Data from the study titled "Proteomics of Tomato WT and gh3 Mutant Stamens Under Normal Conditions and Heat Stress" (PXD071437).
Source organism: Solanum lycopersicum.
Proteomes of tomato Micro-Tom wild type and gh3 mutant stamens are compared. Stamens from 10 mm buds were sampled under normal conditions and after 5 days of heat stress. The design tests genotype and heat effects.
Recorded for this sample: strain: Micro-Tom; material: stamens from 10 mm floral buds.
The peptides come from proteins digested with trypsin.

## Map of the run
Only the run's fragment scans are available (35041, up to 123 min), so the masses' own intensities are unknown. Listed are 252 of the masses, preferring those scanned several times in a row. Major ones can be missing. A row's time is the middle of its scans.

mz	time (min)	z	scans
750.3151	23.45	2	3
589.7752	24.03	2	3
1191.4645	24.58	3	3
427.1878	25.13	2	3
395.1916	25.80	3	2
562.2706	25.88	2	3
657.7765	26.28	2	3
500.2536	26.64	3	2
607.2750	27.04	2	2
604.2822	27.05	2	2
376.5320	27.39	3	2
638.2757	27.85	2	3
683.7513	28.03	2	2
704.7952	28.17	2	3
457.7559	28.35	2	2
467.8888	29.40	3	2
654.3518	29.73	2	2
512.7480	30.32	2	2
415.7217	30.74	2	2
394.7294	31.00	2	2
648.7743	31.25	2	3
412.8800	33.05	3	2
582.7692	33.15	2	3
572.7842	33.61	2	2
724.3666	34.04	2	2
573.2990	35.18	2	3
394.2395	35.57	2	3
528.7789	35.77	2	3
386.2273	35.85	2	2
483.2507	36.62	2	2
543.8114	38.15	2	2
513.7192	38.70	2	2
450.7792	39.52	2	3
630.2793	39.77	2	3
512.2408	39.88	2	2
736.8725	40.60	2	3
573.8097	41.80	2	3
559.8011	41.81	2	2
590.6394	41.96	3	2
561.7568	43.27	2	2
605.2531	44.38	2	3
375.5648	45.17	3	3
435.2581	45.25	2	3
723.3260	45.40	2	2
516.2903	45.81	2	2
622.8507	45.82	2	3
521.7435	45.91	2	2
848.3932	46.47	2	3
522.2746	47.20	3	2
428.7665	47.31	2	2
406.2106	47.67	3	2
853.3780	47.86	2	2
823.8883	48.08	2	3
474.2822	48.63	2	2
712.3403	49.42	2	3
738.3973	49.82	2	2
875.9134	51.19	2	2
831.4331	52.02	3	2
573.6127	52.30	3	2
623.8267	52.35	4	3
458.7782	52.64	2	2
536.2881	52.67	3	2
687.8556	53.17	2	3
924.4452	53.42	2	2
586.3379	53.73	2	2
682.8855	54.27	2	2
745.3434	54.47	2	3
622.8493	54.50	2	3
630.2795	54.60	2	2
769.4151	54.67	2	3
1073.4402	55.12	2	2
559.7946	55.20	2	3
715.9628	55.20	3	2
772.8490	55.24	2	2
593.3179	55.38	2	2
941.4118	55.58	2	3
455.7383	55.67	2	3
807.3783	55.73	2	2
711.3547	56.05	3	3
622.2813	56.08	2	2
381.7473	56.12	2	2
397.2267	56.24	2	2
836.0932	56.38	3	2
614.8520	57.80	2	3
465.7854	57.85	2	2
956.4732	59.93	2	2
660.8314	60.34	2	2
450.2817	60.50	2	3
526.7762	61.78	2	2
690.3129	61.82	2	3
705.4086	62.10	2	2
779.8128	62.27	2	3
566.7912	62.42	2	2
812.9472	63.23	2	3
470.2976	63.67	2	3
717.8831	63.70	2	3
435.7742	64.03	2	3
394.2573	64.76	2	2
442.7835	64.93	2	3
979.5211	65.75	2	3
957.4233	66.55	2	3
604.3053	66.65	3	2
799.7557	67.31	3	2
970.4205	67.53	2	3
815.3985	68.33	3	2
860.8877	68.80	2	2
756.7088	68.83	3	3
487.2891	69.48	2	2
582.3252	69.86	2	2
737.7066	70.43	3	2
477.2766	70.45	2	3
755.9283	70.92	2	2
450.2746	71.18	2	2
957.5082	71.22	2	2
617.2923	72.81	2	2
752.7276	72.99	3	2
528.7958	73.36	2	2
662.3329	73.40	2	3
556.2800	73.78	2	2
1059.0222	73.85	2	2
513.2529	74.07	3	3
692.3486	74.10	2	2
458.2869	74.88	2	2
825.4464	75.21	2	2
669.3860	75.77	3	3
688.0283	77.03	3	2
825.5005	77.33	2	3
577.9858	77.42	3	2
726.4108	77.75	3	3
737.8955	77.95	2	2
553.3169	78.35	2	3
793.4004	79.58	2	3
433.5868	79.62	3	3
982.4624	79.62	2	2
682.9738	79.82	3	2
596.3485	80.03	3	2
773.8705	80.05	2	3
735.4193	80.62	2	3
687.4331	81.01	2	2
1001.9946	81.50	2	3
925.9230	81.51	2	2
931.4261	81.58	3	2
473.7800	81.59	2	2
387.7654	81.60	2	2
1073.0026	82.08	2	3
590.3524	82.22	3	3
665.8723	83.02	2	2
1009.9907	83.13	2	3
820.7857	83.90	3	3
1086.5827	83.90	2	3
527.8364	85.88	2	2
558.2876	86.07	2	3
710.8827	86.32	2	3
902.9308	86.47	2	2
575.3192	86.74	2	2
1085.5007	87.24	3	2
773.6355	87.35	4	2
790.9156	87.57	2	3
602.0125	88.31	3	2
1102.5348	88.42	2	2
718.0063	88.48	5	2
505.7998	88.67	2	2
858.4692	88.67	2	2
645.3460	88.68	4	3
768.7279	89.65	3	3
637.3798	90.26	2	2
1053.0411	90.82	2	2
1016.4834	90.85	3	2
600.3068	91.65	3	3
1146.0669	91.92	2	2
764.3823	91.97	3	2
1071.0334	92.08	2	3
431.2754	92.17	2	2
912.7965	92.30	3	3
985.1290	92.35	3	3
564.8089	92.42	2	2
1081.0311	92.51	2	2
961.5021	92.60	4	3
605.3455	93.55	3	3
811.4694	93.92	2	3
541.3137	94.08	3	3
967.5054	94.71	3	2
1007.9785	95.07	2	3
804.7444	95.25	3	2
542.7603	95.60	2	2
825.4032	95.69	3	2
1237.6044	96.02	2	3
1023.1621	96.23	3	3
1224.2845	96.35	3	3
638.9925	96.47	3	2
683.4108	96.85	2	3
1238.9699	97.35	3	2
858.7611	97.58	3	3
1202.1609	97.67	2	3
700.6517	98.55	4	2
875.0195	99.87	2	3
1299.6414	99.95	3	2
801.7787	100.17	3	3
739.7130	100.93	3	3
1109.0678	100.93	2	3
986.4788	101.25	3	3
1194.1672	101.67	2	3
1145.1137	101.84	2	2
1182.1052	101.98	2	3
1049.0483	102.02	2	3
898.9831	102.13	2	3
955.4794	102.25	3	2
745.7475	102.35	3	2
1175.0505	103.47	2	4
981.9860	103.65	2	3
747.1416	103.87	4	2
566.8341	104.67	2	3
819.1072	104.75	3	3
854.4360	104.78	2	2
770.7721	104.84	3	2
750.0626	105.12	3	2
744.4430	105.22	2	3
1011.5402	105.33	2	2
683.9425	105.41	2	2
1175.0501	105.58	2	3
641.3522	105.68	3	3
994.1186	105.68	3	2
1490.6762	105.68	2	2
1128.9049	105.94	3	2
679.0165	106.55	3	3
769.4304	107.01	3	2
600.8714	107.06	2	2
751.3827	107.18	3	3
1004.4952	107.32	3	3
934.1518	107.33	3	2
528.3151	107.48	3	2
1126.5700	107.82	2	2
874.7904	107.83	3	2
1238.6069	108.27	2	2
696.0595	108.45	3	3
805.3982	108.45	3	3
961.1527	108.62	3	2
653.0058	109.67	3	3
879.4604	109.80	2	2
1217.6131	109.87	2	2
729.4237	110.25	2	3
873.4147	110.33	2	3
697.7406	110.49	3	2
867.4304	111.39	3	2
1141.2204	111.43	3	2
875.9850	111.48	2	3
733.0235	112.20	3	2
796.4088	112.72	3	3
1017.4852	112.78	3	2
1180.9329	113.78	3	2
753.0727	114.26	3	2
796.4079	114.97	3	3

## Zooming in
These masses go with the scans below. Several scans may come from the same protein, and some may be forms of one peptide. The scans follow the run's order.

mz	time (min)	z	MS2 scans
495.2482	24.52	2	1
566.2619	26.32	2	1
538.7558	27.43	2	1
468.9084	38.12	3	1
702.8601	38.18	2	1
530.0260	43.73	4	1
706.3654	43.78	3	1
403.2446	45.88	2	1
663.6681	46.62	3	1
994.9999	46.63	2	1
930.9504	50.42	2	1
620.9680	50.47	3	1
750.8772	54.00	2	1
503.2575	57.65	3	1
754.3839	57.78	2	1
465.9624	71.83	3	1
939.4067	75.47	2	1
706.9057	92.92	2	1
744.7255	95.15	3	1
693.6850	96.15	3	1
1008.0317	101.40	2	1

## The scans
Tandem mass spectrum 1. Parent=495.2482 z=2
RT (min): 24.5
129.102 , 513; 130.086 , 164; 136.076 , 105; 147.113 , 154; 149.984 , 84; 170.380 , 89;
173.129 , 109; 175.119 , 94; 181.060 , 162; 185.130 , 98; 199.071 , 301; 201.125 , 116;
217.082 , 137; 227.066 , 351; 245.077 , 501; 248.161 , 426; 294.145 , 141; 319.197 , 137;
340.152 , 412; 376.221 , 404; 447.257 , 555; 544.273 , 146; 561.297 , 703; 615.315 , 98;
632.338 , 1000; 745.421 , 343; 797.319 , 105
Annotation: 147.113 is y1 +K, 248.161 is y2 +T, 319.197 is y3 +A, 376.221 is y4 +G, 447.257 is y5 +A, 561.297 is y6 +N, 632.338 is y7 +A, 745.421 is y8 +L, 245.077 is b2 +ED, 129.102 is y1-H2O, 130.086 is y1-NH3, 544.273 is y6-NH3, 615.315 is y7-NH3, 227.066 is b2-H2O, 340.152 is b3-H2O, 217.082 is a2, 185.130 is int(LA)
Match: EDLANAGATK (confidence 99%)
From: H/ACA ribonucleoprotein complex subunit 2 (LOC101268074, A0A3Q7J8N7)

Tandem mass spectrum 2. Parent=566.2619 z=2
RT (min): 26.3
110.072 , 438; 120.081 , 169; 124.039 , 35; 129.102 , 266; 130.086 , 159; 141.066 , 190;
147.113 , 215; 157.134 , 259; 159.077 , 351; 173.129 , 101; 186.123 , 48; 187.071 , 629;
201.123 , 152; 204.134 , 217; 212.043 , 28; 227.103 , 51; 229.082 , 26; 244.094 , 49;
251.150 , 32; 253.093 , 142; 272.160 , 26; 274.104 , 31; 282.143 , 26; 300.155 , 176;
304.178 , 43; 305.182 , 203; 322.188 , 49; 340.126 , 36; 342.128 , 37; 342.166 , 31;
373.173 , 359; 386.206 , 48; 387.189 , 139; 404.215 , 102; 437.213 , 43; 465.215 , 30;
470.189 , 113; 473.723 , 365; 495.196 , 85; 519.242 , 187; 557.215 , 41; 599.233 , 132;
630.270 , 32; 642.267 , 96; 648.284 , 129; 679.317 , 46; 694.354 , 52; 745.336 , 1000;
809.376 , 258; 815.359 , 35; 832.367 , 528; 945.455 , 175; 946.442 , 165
Annotation: 147.113 is y1 +K, 404.215 is y3 +QE, 519.242 is y4 +D, 648.284 is y5 +E, 745.336 is y6 +P, 373.173 is y6++, 832.367 is y7 +S, 945.455 is y8 +L, 187.071 is b2 +GE, 300.155 is b3 +L, 387.189 is b4 +S, 129.102 is y1-H2O, 130.086 is y1-NH3, 386.206 is y3-H2O, 630.270 is y5-H2O, 282.143 is b3-H2O, 159.077 is a2, 272.160 is a3, 173.129 is int(LS-CO), 201.123 is int(LS), 227.103 is int(PE), 244.094 is int(DQ), 342.128 is int(PED), 470.189 is int(PEDQ), 599.233 is int(PEDQE)
Match: GELSPEDQEK (confidence 99%)
From: H/ACA ribonucleoprotein complex subunit 2 (LOC101268074, A0A3Q7J8N7)
Probable co-eluting peptide: AIHDQNFTGK (2+), giving 204.134 is y2, 305.182 is y3, 322.188 is b3, 437.213 is b4, 679.317 is b6, 694.354 is y6, 809.376 is y7, 946.442 is y8

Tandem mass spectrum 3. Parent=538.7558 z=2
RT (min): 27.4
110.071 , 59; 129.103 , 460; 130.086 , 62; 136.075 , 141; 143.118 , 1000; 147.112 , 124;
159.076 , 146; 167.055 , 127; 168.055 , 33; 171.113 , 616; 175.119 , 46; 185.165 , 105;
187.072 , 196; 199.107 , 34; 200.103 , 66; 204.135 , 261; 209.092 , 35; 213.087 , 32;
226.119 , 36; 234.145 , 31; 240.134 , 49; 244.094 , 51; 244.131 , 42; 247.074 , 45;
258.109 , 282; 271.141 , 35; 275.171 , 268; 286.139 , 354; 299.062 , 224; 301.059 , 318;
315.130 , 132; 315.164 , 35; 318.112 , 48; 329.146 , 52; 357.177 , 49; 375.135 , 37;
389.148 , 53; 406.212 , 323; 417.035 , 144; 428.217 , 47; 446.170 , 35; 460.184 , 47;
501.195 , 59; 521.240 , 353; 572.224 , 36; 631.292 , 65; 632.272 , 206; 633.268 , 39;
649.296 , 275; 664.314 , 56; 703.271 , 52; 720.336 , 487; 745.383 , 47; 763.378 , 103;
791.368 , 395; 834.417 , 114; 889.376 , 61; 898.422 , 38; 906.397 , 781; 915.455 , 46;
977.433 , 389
Annotation: 147.112 is y1 +K, 204.135 is y2 +G, 275.171 is y3 +A, 406.212 is y4 +M, 521.240 is y5 +D, 649.296 is y6 +Q, 720.336 is y7 +A, 791.368 is y8 +A, 906.397 is y9 +D, 977.433 is y10 +A, 171.113 is b2 +VA, 286.139 is b3 +D, 357.177 is b4 +A, 428.217 is b5 +A, 129.103 is y1-H2O, 130.086 is y1-NH3, 631.292 is y6-H2O, 632.272 is y6-NH3, 889.376 is y9-NH3, 143.118 is a2, 159.076 is int(AD-CO), 187.072 is int(AD), 200.103 is int(AQ), 244.094 is int(QD), 247.074 is int(DM), 258.109 is int(ADA), 271.141 is int(AAQ), 315.130 is int(AQD), 318.112 is int(DMA), 329.146 is int(ADAA), 375.135 is int(QDM), 446.170 is int(AQDM)
Match: VADAAQDMAGK (confidence 99%)
From: Uncharacterized protein (LOC101264060, A0A3Q7IZC9)

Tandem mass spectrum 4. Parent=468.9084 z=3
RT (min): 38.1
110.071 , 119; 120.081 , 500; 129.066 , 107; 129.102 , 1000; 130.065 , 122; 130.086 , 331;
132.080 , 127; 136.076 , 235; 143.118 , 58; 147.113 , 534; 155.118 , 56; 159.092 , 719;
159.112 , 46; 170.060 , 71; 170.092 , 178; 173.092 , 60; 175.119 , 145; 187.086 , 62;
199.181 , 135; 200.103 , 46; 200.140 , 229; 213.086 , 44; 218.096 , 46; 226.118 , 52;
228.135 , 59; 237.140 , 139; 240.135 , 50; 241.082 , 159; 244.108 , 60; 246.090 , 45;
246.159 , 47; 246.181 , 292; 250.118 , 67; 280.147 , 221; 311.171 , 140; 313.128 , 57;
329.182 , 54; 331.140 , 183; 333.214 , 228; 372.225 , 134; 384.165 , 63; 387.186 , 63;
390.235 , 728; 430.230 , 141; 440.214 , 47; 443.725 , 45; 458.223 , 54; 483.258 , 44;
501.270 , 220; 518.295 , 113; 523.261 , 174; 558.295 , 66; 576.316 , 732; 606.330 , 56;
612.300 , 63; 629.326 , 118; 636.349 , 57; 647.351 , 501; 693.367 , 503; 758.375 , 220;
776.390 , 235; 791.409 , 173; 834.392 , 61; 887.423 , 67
Annotation: 147.113 is y1 +K, 246.181 is y2 +V, 333.214 is y3 +S, 390.235 is y4 +G, 576.316 is y5 +W, 647.351 is y6 +A, 776.390 is y7 +E, 200.140 is b2 +AK, 329.182 is b3 +E, 430.230 is b4 +T, 501.270 is b5 +A, 629.326 is b6 +Q, 758.375 is b7 +E, 129.102 is y1-H2O, 130.086 is y1-NH3, 372.225 is y4-H2O, 280.147 is y5-NH3++, 887.423 is y8-NH3, 443.725 is y8-H2O++, 311.171 is b3-H2O, 483.258 is b5-H2O, 612.300 is b6-NH3, 173.092 is int(TA), 200.103 is int(AQ), 244.108 is int(WG), 313.128 is int(WGS-H2O), 331.140 is int(WGS), 159.092 is imm. W
Match: AKETAQEAWGSVK (confidence 99%)
From: Uncharacterized protein (LOC101264060, A0A3Q7IZC9)

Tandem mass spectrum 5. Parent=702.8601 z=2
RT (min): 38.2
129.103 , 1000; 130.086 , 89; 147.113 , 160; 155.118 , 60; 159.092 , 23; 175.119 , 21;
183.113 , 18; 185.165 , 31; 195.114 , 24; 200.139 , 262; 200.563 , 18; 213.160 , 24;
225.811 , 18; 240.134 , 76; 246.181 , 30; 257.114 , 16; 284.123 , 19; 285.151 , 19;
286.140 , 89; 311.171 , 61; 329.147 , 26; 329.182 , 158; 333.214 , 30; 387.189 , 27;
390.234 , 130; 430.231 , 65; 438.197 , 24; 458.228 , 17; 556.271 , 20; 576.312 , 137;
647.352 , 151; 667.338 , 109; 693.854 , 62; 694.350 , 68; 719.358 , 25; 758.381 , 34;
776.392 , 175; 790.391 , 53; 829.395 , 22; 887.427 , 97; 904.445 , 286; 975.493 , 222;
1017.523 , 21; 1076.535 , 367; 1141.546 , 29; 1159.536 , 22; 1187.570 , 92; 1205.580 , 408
Same neutral mass as scan 4, in a different charge state and at about the same time. The peaks in common include scan 4's b4, y1, y2, y3, y4, y5, y6 and y7.
Annotation: 147.113 is y1 +K, 246.181 is y2 +V, 333.214 is y3 +S, 390.234 is y4 +G, 576.312 is y5 +W, 647.352 is y6 +A, 776.392 is y7 +E, 904.445 is y8 +Q, 975.493 is y9 +A, 1076.535 is y10 +T, 1205.580 is y11 +E, 667.338 is y12++ +K, 200.139 is b2 +AK, 329.182 is b3 +E, 430.231 is b4 +T, 829.395 is b8, 1159.536 is b11 +WGS, 129.103 is y1-H2O, 130.086 is y1-NH3, 887.427 is y8-NH3, 1187.570 is y11-H2O, 183.113 is b2-NH3, 311.171 is b3-H2O, 693.854 is parent-H2O++, 694.350 is parent-NH3++, 329.147 is int(AQE), 159.092 is imm. W
Match: AKETAQEAWGSVK (confidence 99%)
From: Uncharacterized protein (LOC101264060, A0A3Q7IZC9)

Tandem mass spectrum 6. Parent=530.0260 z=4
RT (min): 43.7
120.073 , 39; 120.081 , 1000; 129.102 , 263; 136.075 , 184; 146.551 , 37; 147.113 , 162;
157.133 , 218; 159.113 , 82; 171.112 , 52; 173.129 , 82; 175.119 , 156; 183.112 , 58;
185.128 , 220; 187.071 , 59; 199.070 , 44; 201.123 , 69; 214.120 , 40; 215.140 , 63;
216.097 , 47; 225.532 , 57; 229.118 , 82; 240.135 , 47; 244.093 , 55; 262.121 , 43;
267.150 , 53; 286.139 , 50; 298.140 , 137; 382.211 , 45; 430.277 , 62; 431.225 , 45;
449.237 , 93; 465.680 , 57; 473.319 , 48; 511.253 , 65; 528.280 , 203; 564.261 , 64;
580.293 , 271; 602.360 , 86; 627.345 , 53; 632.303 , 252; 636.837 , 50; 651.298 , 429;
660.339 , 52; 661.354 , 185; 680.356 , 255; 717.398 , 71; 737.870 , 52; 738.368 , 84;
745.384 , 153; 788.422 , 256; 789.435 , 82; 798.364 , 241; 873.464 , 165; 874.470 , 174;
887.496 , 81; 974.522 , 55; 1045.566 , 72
Annotation: 147.113 is y1 +K, 473.319 is y4 +AVR, 602.360 is y5 +E, 717.398 is y6 +D, 788.422 is y7 +A, 887.496 is y8 +V, 974.522 is y9 +S, 1045.566 is y10 +A, 528.280 is b5, 627.345 is b6 +V, 129.102 is y1-H2O, 183.112 is b2-NH3, 382.211 is b4-NH3, 511.253 is b5-NH3
Match: KAAQEVTNETASVADEAVRK (confidence 99%)
From: Uncharacterized protein (LOC101264060, A0A3Q7IZC9)
Probable co-eluting peptide: GGFFSDSQSK (2+), giving 449.237 is y4, 564.261 is y5, 651.298 is y6, 798.364 is y7

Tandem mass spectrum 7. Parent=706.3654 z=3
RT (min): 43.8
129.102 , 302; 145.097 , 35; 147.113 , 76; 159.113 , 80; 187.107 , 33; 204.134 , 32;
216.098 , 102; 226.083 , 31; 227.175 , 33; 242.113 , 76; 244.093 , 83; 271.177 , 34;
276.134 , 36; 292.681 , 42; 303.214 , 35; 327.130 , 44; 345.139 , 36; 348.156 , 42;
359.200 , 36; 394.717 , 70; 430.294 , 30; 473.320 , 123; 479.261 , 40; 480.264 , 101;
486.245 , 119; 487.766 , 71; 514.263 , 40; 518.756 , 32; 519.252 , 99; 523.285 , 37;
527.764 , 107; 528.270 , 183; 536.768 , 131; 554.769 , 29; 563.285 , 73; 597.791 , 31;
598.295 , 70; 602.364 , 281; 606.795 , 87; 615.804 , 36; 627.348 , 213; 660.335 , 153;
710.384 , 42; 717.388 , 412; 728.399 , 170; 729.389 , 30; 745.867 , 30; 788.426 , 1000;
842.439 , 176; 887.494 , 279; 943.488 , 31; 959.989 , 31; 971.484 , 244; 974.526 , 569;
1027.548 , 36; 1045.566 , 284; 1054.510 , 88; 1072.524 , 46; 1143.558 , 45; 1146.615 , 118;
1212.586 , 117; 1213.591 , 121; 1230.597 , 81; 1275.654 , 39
Same neutral mass as scan 6, at another charge and at about the same time. The peaks in common include that scan's y1, y4, y5, y6, y7, y8, y9 and y10.
Annotation: 147.113 is y1 +K, 303.214 is y2 +R, 473.320 is y4 +AV, 602.364 is y5 +E, 717.388 is y6 +D, 359.200 is y6++, 788.426 is y7 +A, 394.717 is y7++, 887.494 is y8 +V, 974.526 is y9 +S, 487.766 is y9++, 1045.566 is y10 +A, 523.285 is y10++, 1146.615 is y11 +T, 1275.654 is y12 +E, 745.867 is y14++ +TN, 271.177 is b3 +KAA, 627.348 is b6 +QEV, 728.399 is b7 +T, 842.439 is b8 +N, 971.484 is b9 +E, 486.245 is b9++, 1072.524 is b10 +T, 536.768 is b10++, 1143.558 is b11 +A, 1230.597 is b12 +S, 615.804 is b12++, 129.102 is y1-H2O, 292.681 is y5-H2O++, 1027.548 is y10-H2O, 710.384 is b7-H2O, 1054.510 is b10-H2O, 527.764 is b10-H2O++, 563.285 is b11-H2O++, 1212.586 is b12-H2O, 606.795 is b12-H2O++, 943.488 is a9, 159.113 is int(SV-CO), 187.107 is int(SV), 216.098 is int(TN), 226.083 is int(NE-H2O), 244.093 is int(NE), 327.130 is int(TNE-H2O), 345.139 is int(TNE), 1213.591 is b12-H2O iso1
Match: KAAQEVTNETASVADEAVRK (confidence 99%)
From: Uncharacterized protein (LOC101264060, A0A3Q7IZC9)

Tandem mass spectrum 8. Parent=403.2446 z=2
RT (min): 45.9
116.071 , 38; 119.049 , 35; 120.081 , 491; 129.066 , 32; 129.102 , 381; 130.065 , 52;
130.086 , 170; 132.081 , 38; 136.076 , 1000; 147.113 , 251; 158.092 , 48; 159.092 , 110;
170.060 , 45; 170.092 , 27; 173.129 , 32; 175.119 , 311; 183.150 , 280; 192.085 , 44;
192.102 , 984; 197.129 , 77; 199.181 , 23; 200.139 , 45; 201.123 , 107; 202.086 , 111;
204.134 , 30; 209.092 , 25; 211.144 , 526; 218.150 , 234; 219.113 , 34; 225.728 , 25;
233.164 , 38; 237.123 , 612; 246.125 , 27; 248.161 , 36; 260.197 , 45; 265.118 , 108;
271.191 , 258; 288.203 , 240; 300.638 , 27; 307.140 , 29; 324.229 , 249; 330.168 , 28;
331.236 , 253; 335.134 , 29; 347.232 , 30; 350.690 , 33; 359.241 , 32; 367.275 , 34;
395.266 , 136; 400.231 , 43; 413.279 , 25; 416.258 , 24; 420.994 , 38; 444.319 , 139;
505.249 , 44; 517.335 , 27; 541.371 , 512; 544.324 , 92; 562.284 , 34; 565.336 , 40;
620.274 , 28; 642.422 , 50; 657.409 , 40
Annotation: 147.113 is y1 +K, 218.150 is y2 +A, 331.236 is y3 +L, 444.319 is y4 +L, 541.371 is y5 +P, 271.191 is y5++, 642.422 is y6 +T, 265.118 is b2 +YT, 129.102 is y1-H2O, 130.086 is y1-NH3, 200.139 is y2-H2O, 201.123 is y2-NH3, 237.123 is a2, 183.150 is int(PL-CO), 211.144 is int(PL), 324.229 is int(PLL), 395.266 is int(PLLA), 136.076 is imm. Y
Match: YTPLLAK (confidence 99%)
From: Uncharacterized protein (A0A3Q7FER2)

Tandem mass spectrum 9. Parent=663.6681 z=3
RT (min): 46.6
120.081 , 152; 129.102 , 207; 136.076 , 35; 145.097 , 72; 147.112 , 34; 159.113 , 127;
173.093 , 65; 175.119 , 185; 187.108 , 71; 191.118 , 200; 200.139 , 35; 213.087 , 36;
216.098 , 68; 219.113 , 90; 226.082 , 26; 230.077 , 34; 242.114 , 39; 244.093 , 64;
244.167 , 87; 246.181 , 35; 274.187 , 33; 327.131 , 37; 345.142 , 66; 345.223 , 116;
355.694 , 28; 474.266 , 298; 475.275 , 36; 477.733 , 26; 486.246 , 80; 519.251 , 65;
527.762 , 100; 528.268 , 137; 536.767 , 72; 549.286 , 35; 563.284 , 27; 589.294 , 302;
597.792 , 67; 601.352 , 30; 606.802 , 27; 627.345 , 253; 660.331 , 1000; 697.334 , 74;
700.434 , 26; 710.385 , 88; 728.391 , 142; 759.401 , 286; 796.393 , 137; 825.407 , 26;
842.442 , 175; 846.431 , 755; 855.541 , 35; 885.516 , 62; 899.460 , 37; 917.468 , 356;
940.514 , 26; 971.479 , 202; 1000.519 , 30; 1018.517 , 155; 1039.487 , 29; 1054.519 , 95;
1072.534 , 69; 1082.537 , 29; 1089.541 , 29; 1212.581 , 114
Relative to scan 7, this peptide measures about 128.09 Da lighter. Shared peaks include that scan's b6, b7, b8, b9, b9++, b10 and b10++. Shifted by that mass: scan 7's y2 to 175.119 (y1 here), y4 to 345.223 (y3 here), y5 to 474.266 (y4 here), y6 to 589.294 (y5 here), y7 to 660.331 (y6 here).
Annotation: 175.119 is y1 +R, 274.187 is y2 +V, 345.223 is y3 +A, 474.266 is y4 +E, 589.294 is y5 +D, 660.331 is y6 +A, 759.401 is y7 +V, 846.431 is y8 +S, 917.468 is y9 +A, 1018.517 is y10 +T, 200.139 is b2 +KA, 627.345 is b6, 728.391 is b7 +T, 842.442 is b8 +N, 971.479 is b9 +E, 486.246 is b9++, 1072.534 is b10 +T, 536.767 is b10++, 899.460 is y9-H2O, 191.118 is b4-H2O++, 710.385 is b7-H2O, 355.694 is b7-H2O++, 825.407 is b8-NH3, 477.733 is b9-NH3++, 1054.519 is b10-H2O, 527.762 is b10-H2O++, 563.284 is b11-H2O++, 1212.581 is b12-H2O, 606.802 is b12-H2O++, 145.097 is int(TA-CO), 159.113 is int(SV-CO), 173.093 is int(TA), 187.108 is int(SV), 216.098 is int(TN), 226.082 is int(NE-H2O), 244.093 is int(NE), 327.131 is int(TNE-H2O), 345.142 is int(TNE)
Match: KAAQEVTNETASVADEAVR (confidence 99%)
From: Uncharacterized protein (LOC101264060, A0A3Q7IZC9)

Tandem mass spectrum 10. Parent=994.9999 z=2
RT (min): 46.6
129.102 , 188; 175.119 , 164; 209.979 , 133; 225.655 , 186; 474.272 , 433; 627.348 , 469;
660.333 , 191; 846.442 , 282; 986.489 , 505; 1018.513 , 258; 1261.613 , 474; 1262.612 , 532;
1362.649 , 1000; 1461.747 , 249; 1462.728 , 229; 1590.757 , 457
The same neutral mass as scan 9, in a different charge state and at about the same time. Shared peaks include scan 9's b6, y1, y4, y6, y8 and y10.
Annotation: 175.119 is y1 +R, 474.272 is y4 +EAV, 660.333 is y6 +AD, 846.442 is y8 +SV, 1018.513 is y10 +TA, 1261.613 is y12 +NE, 1362.649 is y13 +T, 1590.757 is y15 +EV, 627.348 is b6, 986.489 is parent-NH3++, 1262.612 is y12 iso1
Match: KAAQEVTNETASVADEAVR (confidence 90%)
From: Uncharacterized protein (LOC101264060, A0A3Q7IZC9)

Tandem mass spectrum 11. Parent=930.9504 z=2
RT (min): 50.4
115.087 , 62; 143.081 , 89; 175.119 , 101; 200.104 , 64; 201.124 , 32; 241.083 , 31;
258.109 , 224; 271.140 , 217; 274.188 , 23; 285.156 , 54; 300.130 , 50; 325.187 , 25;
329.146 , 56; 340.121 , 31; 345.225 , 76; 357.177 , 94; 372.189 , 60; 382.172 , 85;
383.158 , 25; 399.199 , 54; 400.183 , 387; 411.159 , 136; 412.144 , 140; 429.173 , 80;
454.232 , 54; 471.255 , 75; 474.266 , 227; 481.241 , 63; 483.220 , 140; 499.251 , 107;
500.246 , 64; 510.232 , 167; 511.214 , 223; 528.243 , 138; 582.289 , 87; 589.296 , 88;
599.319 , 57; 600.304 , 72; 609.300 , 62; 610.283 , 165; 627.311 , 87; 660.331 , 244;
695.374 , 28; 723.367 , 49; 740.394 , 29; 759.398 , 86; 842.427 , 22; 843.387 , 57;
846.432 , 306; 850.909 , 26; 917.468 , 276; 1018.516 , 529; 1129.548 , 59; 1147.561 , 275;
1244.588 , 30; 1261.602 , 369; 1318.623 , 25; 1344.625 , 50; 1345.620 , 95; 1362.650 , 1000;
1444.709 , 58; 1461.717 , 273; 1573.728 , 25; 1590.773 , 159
Against scan 9, the neutral mass is about 128.10 Da lighter. Shared peaks include that scan's y3, y4, y5, y6, y7, y8, y9 and y10. Shifted by that mass: that scan's b6 to 499.251 (b5 here), b7 to 600.304 (b6 here), b9 to 843.387 (b8 here).
Annotation: 175.119 is y1 +R, 274.188 is y2 +V, 345.225 is y3 +A, 474.266 is y4 +E, 589.296 is y5 +D, 660.331 is y6 +A, 759.398 is y7 +V, 846.432 is y8 +S, 917.468 is y9 +A, 1018.516 is y10 +T, 1147.561 is y11 +E, 1261.602 is y12 +N, 1362.650 is y13 +T, 1461.717 is y14 +V, 1590.773 is y15 +E, 143.081 is b2 +AA, 271.140 is b3 +Q, 400.183 is b4 +E, 499.251 is b5 +V, 600.304 is b6 +T, 843.387 is b8 +NE, 1129.548 is y11-H2O, 1345.620 is y13-NH3, 1573.728 is y15-NH3, 850.909 is y16-H2O++, 382.172 is b4-H2O, 383.158 is b4-NH3, 481.241 is b5-H2O, 582.289 is b6-H2O, 115.087 is a2, 372.189 is a4, 471.255 is a5, 200.104 is int(AQ), 201.124 is int(VT), 258.109 is int(QE), 329.146 is int(AQE), 357.177 is int(QEV)
Match: AAQEVTNETASVADEAVR (confidence 99%)
From: Uncharacterized protein (LOC101264060, A0A3Q7IZC9)

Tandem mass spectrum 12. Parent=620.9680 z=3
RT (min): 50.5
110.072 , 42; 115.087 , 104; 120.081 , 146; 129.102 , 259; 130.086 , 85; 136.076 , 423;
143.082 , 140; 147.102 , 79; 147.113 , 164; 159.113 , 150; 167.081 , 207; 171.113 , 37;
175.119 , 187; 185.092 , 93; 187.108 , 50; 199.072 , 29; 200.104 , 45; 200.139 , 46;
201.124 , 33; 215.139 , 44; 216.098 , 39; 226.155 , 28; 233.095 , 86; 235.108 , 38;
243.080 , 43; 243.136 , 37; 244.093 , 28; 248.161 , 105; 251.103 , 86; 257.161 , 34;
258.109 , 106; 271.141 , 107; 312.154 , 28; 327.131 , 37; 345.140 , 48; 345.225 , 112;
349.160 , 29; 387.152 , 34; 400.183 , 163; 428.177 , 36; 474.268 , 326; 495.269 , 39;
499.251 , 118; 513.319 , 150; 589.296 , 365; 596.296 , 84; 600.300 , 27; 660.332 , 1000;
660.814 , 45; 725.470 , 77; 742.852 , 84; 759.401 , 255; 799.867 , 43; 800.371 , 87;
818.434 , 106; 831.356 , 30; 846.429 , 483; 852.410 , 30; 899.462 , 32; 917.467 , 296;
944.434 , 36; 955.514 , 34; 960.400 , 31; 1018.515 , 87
Same neutral mass as scan 11, at another charge and at about the same time. Shared peaks include that scan's y3, y4, y5, y6, y7, y8, y9 and y10.
Annotation: 175.119 is y1 +R, 345.225 is y3 +AV, 474.268 is y4 +E, 589.296 is y5 +D, 660.332 is y6 +A, 759.401 is y7 +V, 846.429 is y8 +S, 917.467 is y9 +A, 1018.515 is y10 +T, 143.082 is b2 +AA, 271.141 is b3 +Q, 400.183 is b4 +E, 499.251 is b5 +V, 600.300 is b6 +T, 944.434 is b9 +NET, 257.161 is y2-NH3, 899.462 is y9-H2O, 115.087 is a2, 159.113 is int(SV-CO), 171.113 is int(VA), 187.108 is int(SV), 200.104 is int(AQ), 201.124 is int(VT), 216.098 is int(TN), 244.093 is int(NE), 258.109 is int(QE), 327.131 is int(TNE-H2O), 345.140 is int(TNE), 387.152 is int(ADEA)
Match: AAQEVTNETASVADEAVR (confidence 99%)
From: Uncharacterized protein (LOC101264060, A0A3Q7IZC9)

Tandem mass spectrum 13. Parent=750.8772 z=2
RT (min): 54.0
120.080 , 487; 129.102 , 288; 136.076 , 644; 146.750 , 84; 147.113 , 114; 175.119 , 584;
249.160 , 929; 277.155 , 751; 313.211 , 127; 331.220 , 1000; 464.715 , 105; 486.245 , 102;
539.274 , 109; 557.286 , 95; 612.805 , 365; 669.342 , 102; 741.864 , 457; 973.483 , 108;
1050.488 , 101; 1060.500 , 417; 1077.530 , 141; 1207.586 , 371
Annotation: none made
Match: no peptide assigned

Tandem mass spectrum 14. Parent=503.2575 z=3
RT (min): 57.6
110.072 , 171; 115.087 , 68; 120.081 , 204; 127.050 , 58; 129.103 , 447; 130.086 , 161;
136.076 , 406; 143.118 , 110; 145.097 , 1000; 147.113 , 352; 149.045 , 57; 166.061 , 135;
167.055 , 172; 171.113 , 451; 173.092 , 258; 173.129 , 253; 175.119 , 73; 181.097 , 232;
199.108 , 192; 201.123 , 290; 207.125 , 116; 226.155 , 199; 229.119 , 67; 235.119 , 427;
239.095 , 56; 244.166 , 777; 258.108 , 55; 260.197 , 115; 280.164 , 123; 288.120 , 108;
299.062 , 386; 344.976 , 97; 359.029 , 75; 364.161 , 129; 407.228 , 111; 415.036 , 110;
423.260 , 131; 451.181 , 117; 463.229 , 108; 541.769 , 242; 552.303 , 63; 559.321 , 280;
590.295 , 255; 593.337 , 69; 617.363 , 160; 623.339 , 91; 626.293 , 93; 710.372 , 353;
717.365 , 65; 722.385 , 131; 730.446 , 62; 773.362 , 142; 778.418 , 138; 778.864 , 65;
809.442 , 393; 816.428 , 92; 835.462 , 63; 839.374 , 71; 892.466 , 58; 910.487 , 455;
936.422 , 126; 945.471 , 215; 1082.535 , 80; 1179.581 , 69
Annotation: 147.113 is y1 +K, 244.166 is y2 +P, 407.228 is y3 +Y, 717.365 is y5 +YF, 816.428 is y6 +V, 945.471 is y7 +E, 1082.535 is y8 +H, 541.769 is y8++, 1179.581 is y9 +P, 590.295 is y9++, 173.092 is b2 +TA, 129.103 is y1-H2O, 130.086 is y1-NH3, 226.155 is y2-H2O, 145.097 is a2, 364.161 is int(PHE), 463.229 is int(VPHE), 626.293 is int(PHEVY), 773.362 is int(PHEVYF), 110.072 is imm. H, 120.081 is imm. F, 136.076 is imm. Y
Match: TAGVPHEVYFYPK (confidence 99%)
From: Dienelactone hydrolase domain-containing protein (A0A3Q7GH68)

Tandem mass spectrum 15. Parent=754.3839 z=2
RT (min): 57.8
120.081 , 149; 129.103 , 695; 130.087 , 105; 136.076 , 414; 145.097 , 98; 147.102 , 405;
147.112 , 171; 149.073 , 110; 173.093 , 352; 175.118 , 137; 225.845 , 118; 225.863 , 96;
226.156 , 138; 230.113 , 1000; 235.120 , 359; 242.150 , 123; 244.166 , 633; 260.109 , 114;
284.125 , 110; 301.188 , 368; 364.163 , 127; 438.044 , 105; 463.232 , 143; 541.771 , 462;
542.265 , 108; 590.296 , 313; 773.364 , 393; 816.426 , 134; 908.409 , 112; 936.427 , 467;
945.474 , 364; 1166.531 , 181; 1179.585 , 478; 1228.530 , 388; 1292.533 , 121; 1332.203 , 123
Same neutral mass as scan 14, at another charge and at about the same time. Shared peaks include that scan's b2, y1, y2, y6, y7, y8++, y9 and y9++.
Annotation: 147.112 is y1 +K, 244.166 is y2 +P, 816.426 is y6, 945.474 is y7 +E, 541.771 is y8++ +H, 1179.585 is y9 +P, 590.296 is y9++, 173.093 is b2 +TA, 230.113 is b3 +G, 129.103 is y1-H2O, 130.087 is y1-NH3, 226.156 is y2-H2O, 542.265 is b10-H2O++, 145.097 is a2, 235.120 is int(PH), 364.163 is int(PHE), 463.232 is int(VPHE), 773.364 is int(PHEVYF), 120.081 is imm. F, 136.076 is imm. Y
Match: TAGVPHEVYFYPK (confidence 99%)
From: Dienelactone hydrolase domain-containing protein (A0A3Q7GH68)

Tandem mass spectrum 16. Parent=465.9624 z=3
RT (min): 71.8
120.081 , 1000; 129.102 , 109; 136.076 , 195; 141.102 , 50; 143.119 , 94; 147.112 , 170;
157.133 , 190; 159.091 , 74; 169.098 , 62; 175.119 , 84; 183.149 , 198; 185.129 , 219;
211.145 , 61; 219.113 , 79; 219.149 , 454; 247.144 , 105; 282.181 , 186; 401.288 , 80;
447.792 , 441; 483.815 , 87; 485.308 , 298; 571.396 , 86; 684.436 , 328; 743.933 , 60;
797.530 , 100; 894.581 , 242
Annotation: 147.112 is y1 +K, 485.308 is y5, 684.436 is y7 +AK, 797.530 is y8 +I, 894.581 is y9 +P, 447.792 is y9++, 247.144 is b2 +VF, 129.102 is y1-H2O, 219.149 is a2, 141.102 is int(AP-CO), 157.133 is int(AL-CO), 169.098 is int(AP), 183.149 is int(PI-CO), 185.129 is int(AL), 211.145 is int(PI), 219.113 is int(FA), 282.181 is int(LAP), 120.081 is imm. F
Match: VFALAPIAKPLAGK (confidence 90%)
From: H/ACA ribonucleoprotein complex subunit 2 (LOC101268074, A0A3Q7J8N7)

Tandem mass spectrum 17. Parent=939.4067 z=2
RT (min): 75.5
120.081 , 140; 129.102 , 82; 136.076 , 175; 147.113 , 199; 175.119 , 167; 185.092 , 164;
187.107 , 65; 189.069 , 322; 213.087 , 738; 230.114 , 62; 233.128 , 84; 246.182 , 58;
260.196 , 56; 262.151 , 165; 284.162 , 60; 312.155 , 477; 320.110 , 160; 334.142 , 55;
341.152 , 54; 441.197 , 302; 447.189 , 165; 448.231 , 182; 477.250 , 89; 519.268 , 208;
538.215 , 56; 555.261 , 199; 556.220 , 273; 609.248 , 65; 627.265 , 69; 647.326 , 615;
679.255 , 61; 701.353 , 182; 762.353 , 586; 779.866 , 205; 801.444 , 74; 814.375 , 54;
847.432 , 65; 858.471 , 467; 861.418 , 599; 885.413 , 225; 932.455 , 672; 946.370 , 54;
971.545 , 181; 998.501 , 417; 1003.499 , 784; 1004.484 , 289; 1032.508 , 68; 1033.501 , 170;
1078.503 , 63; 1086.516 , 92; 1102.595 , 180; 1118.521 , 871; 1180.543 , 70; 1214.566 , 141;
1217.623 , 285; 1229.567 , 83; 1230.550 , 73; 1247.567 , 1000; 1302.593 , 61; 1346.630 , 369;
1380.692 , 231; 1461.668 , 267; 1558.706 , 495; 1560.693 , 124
Annotation: 175.119 is y1 +R, 262.151 is y2 +S, 448.231 is y3 +W, 519.268 is y4 +A, 647.326 is y5 +Q, 762.353 is y6 +D, 861.418 is y7 +V, 932.455 is y8 +A, 1003.499 is y9 +A, 1118.521 is y10 +D, 1247.567 is y11 +E, 1346.630 is y12 +V, 1461.668 is y13 +D, 1558.706 is y14 +P, 779.866 is y14++, 189.069 is b2 +MG, 320.110 is b3 +M, 946.370 is b9, 1229.567 is y11-H2O, 1230.550 is y11-NH3, 185.092 is int(PD-CO), 213.087 is int(PD), 312.155 is int(PDV), 441.197 is int(PDVE), 627.265 is int(PDVEDA)
Match: MGMPDVEDAAVDQAWSR (confidence 90%)
From: Dienelactone hydrolase domain-containing protein (A0A3Q7GH68)

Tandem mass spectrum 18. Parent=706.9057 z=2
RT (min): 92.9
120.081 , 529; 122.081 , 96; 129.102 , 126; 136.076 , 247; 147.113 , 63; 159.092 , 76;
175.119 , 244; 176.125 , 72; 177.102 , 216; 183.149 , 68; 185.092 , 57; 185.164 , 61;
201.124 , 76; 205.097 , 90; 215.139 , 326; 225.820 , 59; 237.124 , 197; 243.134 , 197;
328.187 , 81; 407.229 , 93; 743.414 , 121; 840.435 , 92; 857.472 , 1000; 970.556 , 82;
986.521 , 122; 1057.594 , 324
Annotation: 175.119 is y1 +R, 857.472 is y7, 970.556 is y8 +L, 1057.594 is y9 +S, 243.134 is b2 +EL, 215.139 is a2, 201.124 is int(LS), 176.125 is y1 iso1
Match: ELLSLPLTELER (confidence 90%)
From: Protein RRC1-like (A0A3Q7FEM6)

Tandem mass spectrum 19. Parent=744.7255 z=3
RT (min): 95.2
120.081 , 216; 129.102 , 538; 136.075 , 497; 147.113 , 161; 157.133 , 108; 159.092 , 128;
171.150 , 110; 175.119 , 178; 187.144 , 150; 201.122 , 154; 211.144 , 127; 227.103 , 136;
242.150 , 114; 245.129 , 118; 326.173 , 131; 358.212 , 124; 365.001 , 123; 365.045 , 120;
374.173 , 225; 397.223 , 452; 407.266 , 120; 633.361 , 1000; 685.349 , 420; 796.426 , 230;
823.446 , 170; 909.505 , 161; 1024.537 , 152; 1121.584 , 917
Annotation: 147.113 is y1 +K, 407.266 is y3 +FL, 633.361 is y5 +PE, 796.426 is y6 +Y, 909.505 is y7 +L, 1024.537 is y8 +D, 1121.584 is y9 +P, 685.349 is b5, 129.102 is y1-H2O, 227.103 is int(PE), 242.150 is int(IQ), 326.173 is int(PDL), 374.173 is int(PEF), 397.223 is int(PWL), 120.081 is imm. F, 136.075 is imm. Y, 159.092 is imm. W
Match: C[Carbamidomethyl]KPWLIQNAPDLYPEFLK (confidence 90%)
From: Translation machinery-associated protein 22 (LOC101268202, A0A3Q7HB13)

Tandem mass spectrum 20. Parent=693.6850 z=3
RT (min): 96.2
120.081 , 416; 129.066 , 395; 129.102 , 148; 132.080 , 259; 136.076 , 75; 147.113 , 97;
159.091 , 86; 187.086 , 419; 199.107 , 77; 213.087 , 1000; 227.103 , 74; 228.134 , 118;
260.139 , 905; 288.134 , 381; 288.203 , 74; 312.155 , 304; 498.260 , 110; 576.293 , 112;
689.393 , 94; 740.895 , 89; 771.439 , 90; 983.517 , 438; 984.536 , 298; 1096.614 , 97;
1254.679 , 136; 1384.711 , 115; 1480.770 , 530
Annotation: 147.113 is y1 +K, 576.293 is y5, 689.393 is y6 +I, 983.517 is y8 +FF, 1096.614 is y9 +I, 1254.679 is y11 +SA, 1480.770 is y13 +PE, 740.895 is y13++, 288.134 is b2 +TW, 129.102 is y1-H2O, 260.139 is a2, 199.107 is int(PE-CO), 213.087 is int(PD), 227.103 is int(PE), 312.155 is int(PDV), 498.260 is int(PESAI), 120.081 is imm. F, 159.091 is imm. W
Match: TWPDVPESAIFFIEDGKK (confidence 90%)
From: Translation machinery-associated protein 22 (LOC101268202, A0A3Q7HB13)

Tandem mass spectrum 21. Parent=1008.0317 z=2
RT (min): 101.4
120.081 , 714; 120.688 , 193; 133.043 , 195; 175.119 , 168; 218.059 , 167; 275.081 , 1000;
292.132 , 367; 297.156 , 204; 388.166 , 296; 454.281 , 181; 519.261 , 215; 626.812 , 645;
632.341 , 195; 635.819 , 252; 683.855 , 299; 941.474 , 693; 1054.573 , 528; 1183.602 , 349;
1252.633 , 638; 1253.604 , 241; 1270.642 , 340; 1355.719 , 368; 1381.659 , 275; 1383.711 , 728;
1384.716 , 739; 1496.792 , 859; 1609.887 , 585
Annotation: none made
Match: no confident match

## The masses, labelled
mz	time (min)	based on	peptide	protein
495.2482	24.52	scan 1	EDLANAGATK	H/ACA ribonucleoprotein complex subunit 2 (A0A3Q7J8N7)
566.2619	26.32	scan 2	GELSPEDQEK	H/ACA ribonucleoprotein complex subunit 2 (A0A3Q7J8N7)
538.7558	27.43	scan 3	VADAAQDMAGK	Uncharacterized protein (A0A3Q7IZC9)
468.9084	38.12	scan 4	AKETAQEAWGSVK	Uncharacterized protein (A0A3Q7IZC9)
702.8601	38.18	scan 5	AKETAQEAWGSVK	Uncharacterized protein (A0A3Q7IZC9)
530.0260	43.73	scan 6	KAAQEVTNETASVADEAVRK	Uncharacterized protein (A0A3Q7IZC9)
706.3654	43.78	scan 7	KAAQEVTNETASVADEAVRK	Uncharacterized protein (A0A3Q7IZC9)
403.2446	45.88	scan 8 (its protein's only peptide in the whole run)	YTPLLAK	Uncharacterized protein (A0A3Q7FER2) (rests on one peptide)
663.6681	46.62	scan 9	KAAQEVTNETASVADEAVR	Uncharacterized protein (A0A3Q7IZC9)
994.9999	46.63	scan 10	KAAQEVTNETASVADEAVR	Uncharacterized protein (A0A3Q7IZC9)
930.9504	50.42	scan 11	AAQEVTNETASVADEAVR	Uncharacterized protein (A0A3Q7IZC9)
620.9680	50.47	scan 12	AAQEVTNETASVADEAVR	Uncharacterized protein (A0A3Q7IZC9)
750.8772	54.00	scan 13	not assigned	-
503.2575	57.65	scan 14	TAGVPHEVYFYPK	Dienelactone hydrolase domain-containing protein (A0A3Q7GH68)
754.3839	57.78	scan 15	TAGVPHEVYFYPK	Dienelactone hydrolase domain-containing protein (A0A3Q7GH68)
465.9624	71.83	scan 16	VFALAPIAKPLAGK	H/ACA ribonucleoprotein complex subunit 2 (A0A3Q7J8N7)
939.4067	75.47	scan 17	MGMPDVEDAAVDQAWSR	Dienelactone hydrolase domain-containing protein (A0A3Q7GH68)
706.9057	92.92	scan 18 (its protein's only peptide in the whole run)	ELLSLPLTELER	Protein RRC1-like (A0A3Q7FEM6) (rests on one peptide)
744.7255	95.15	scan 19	C[Carbamidomethyl]KPWLIQNAPDLYPEFLK	Translation machinery-associated protein 22 (A0A3Q7HB13)
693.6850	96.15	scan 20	TWPDVPESAIFFIEDGKK	Translation machinery-associated protein 22 (A0A3Q7HB13)
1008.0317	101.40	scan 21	not assigned	-

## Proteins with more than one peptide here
- Scans 1, 2 and 16: 3 peptides of H/ACA ribonucleoprotein complex subunit 2 (LOC101268074, A0A3Q7J8N7). These scans cover residues 18-31, 102-111 and 126-135 of its 155 residues.
- Scans 3, 4, 5, 6, 7, 9, 10, 11 and 12: 5 peptides of Uncharacterized protein (LOC101264060, A0A3Q7IZC9). These scans cover residues 74-93 and 101-124 of its 156 residues.
- Scans 14, 15 and 17: 2 peptides of Dienelactone hydrolase domain-containing protein (A0A3Q7GH68). These scans cover residues 59-71 and 90-106 of its 117 residues.
- Scans 19 and 20: 2 peptides of Translation machinery-associated protein 22 (LOC101268202, A0A3Q7HB13). These scans cover residues 32-49 and 166-183 of its 187 residues.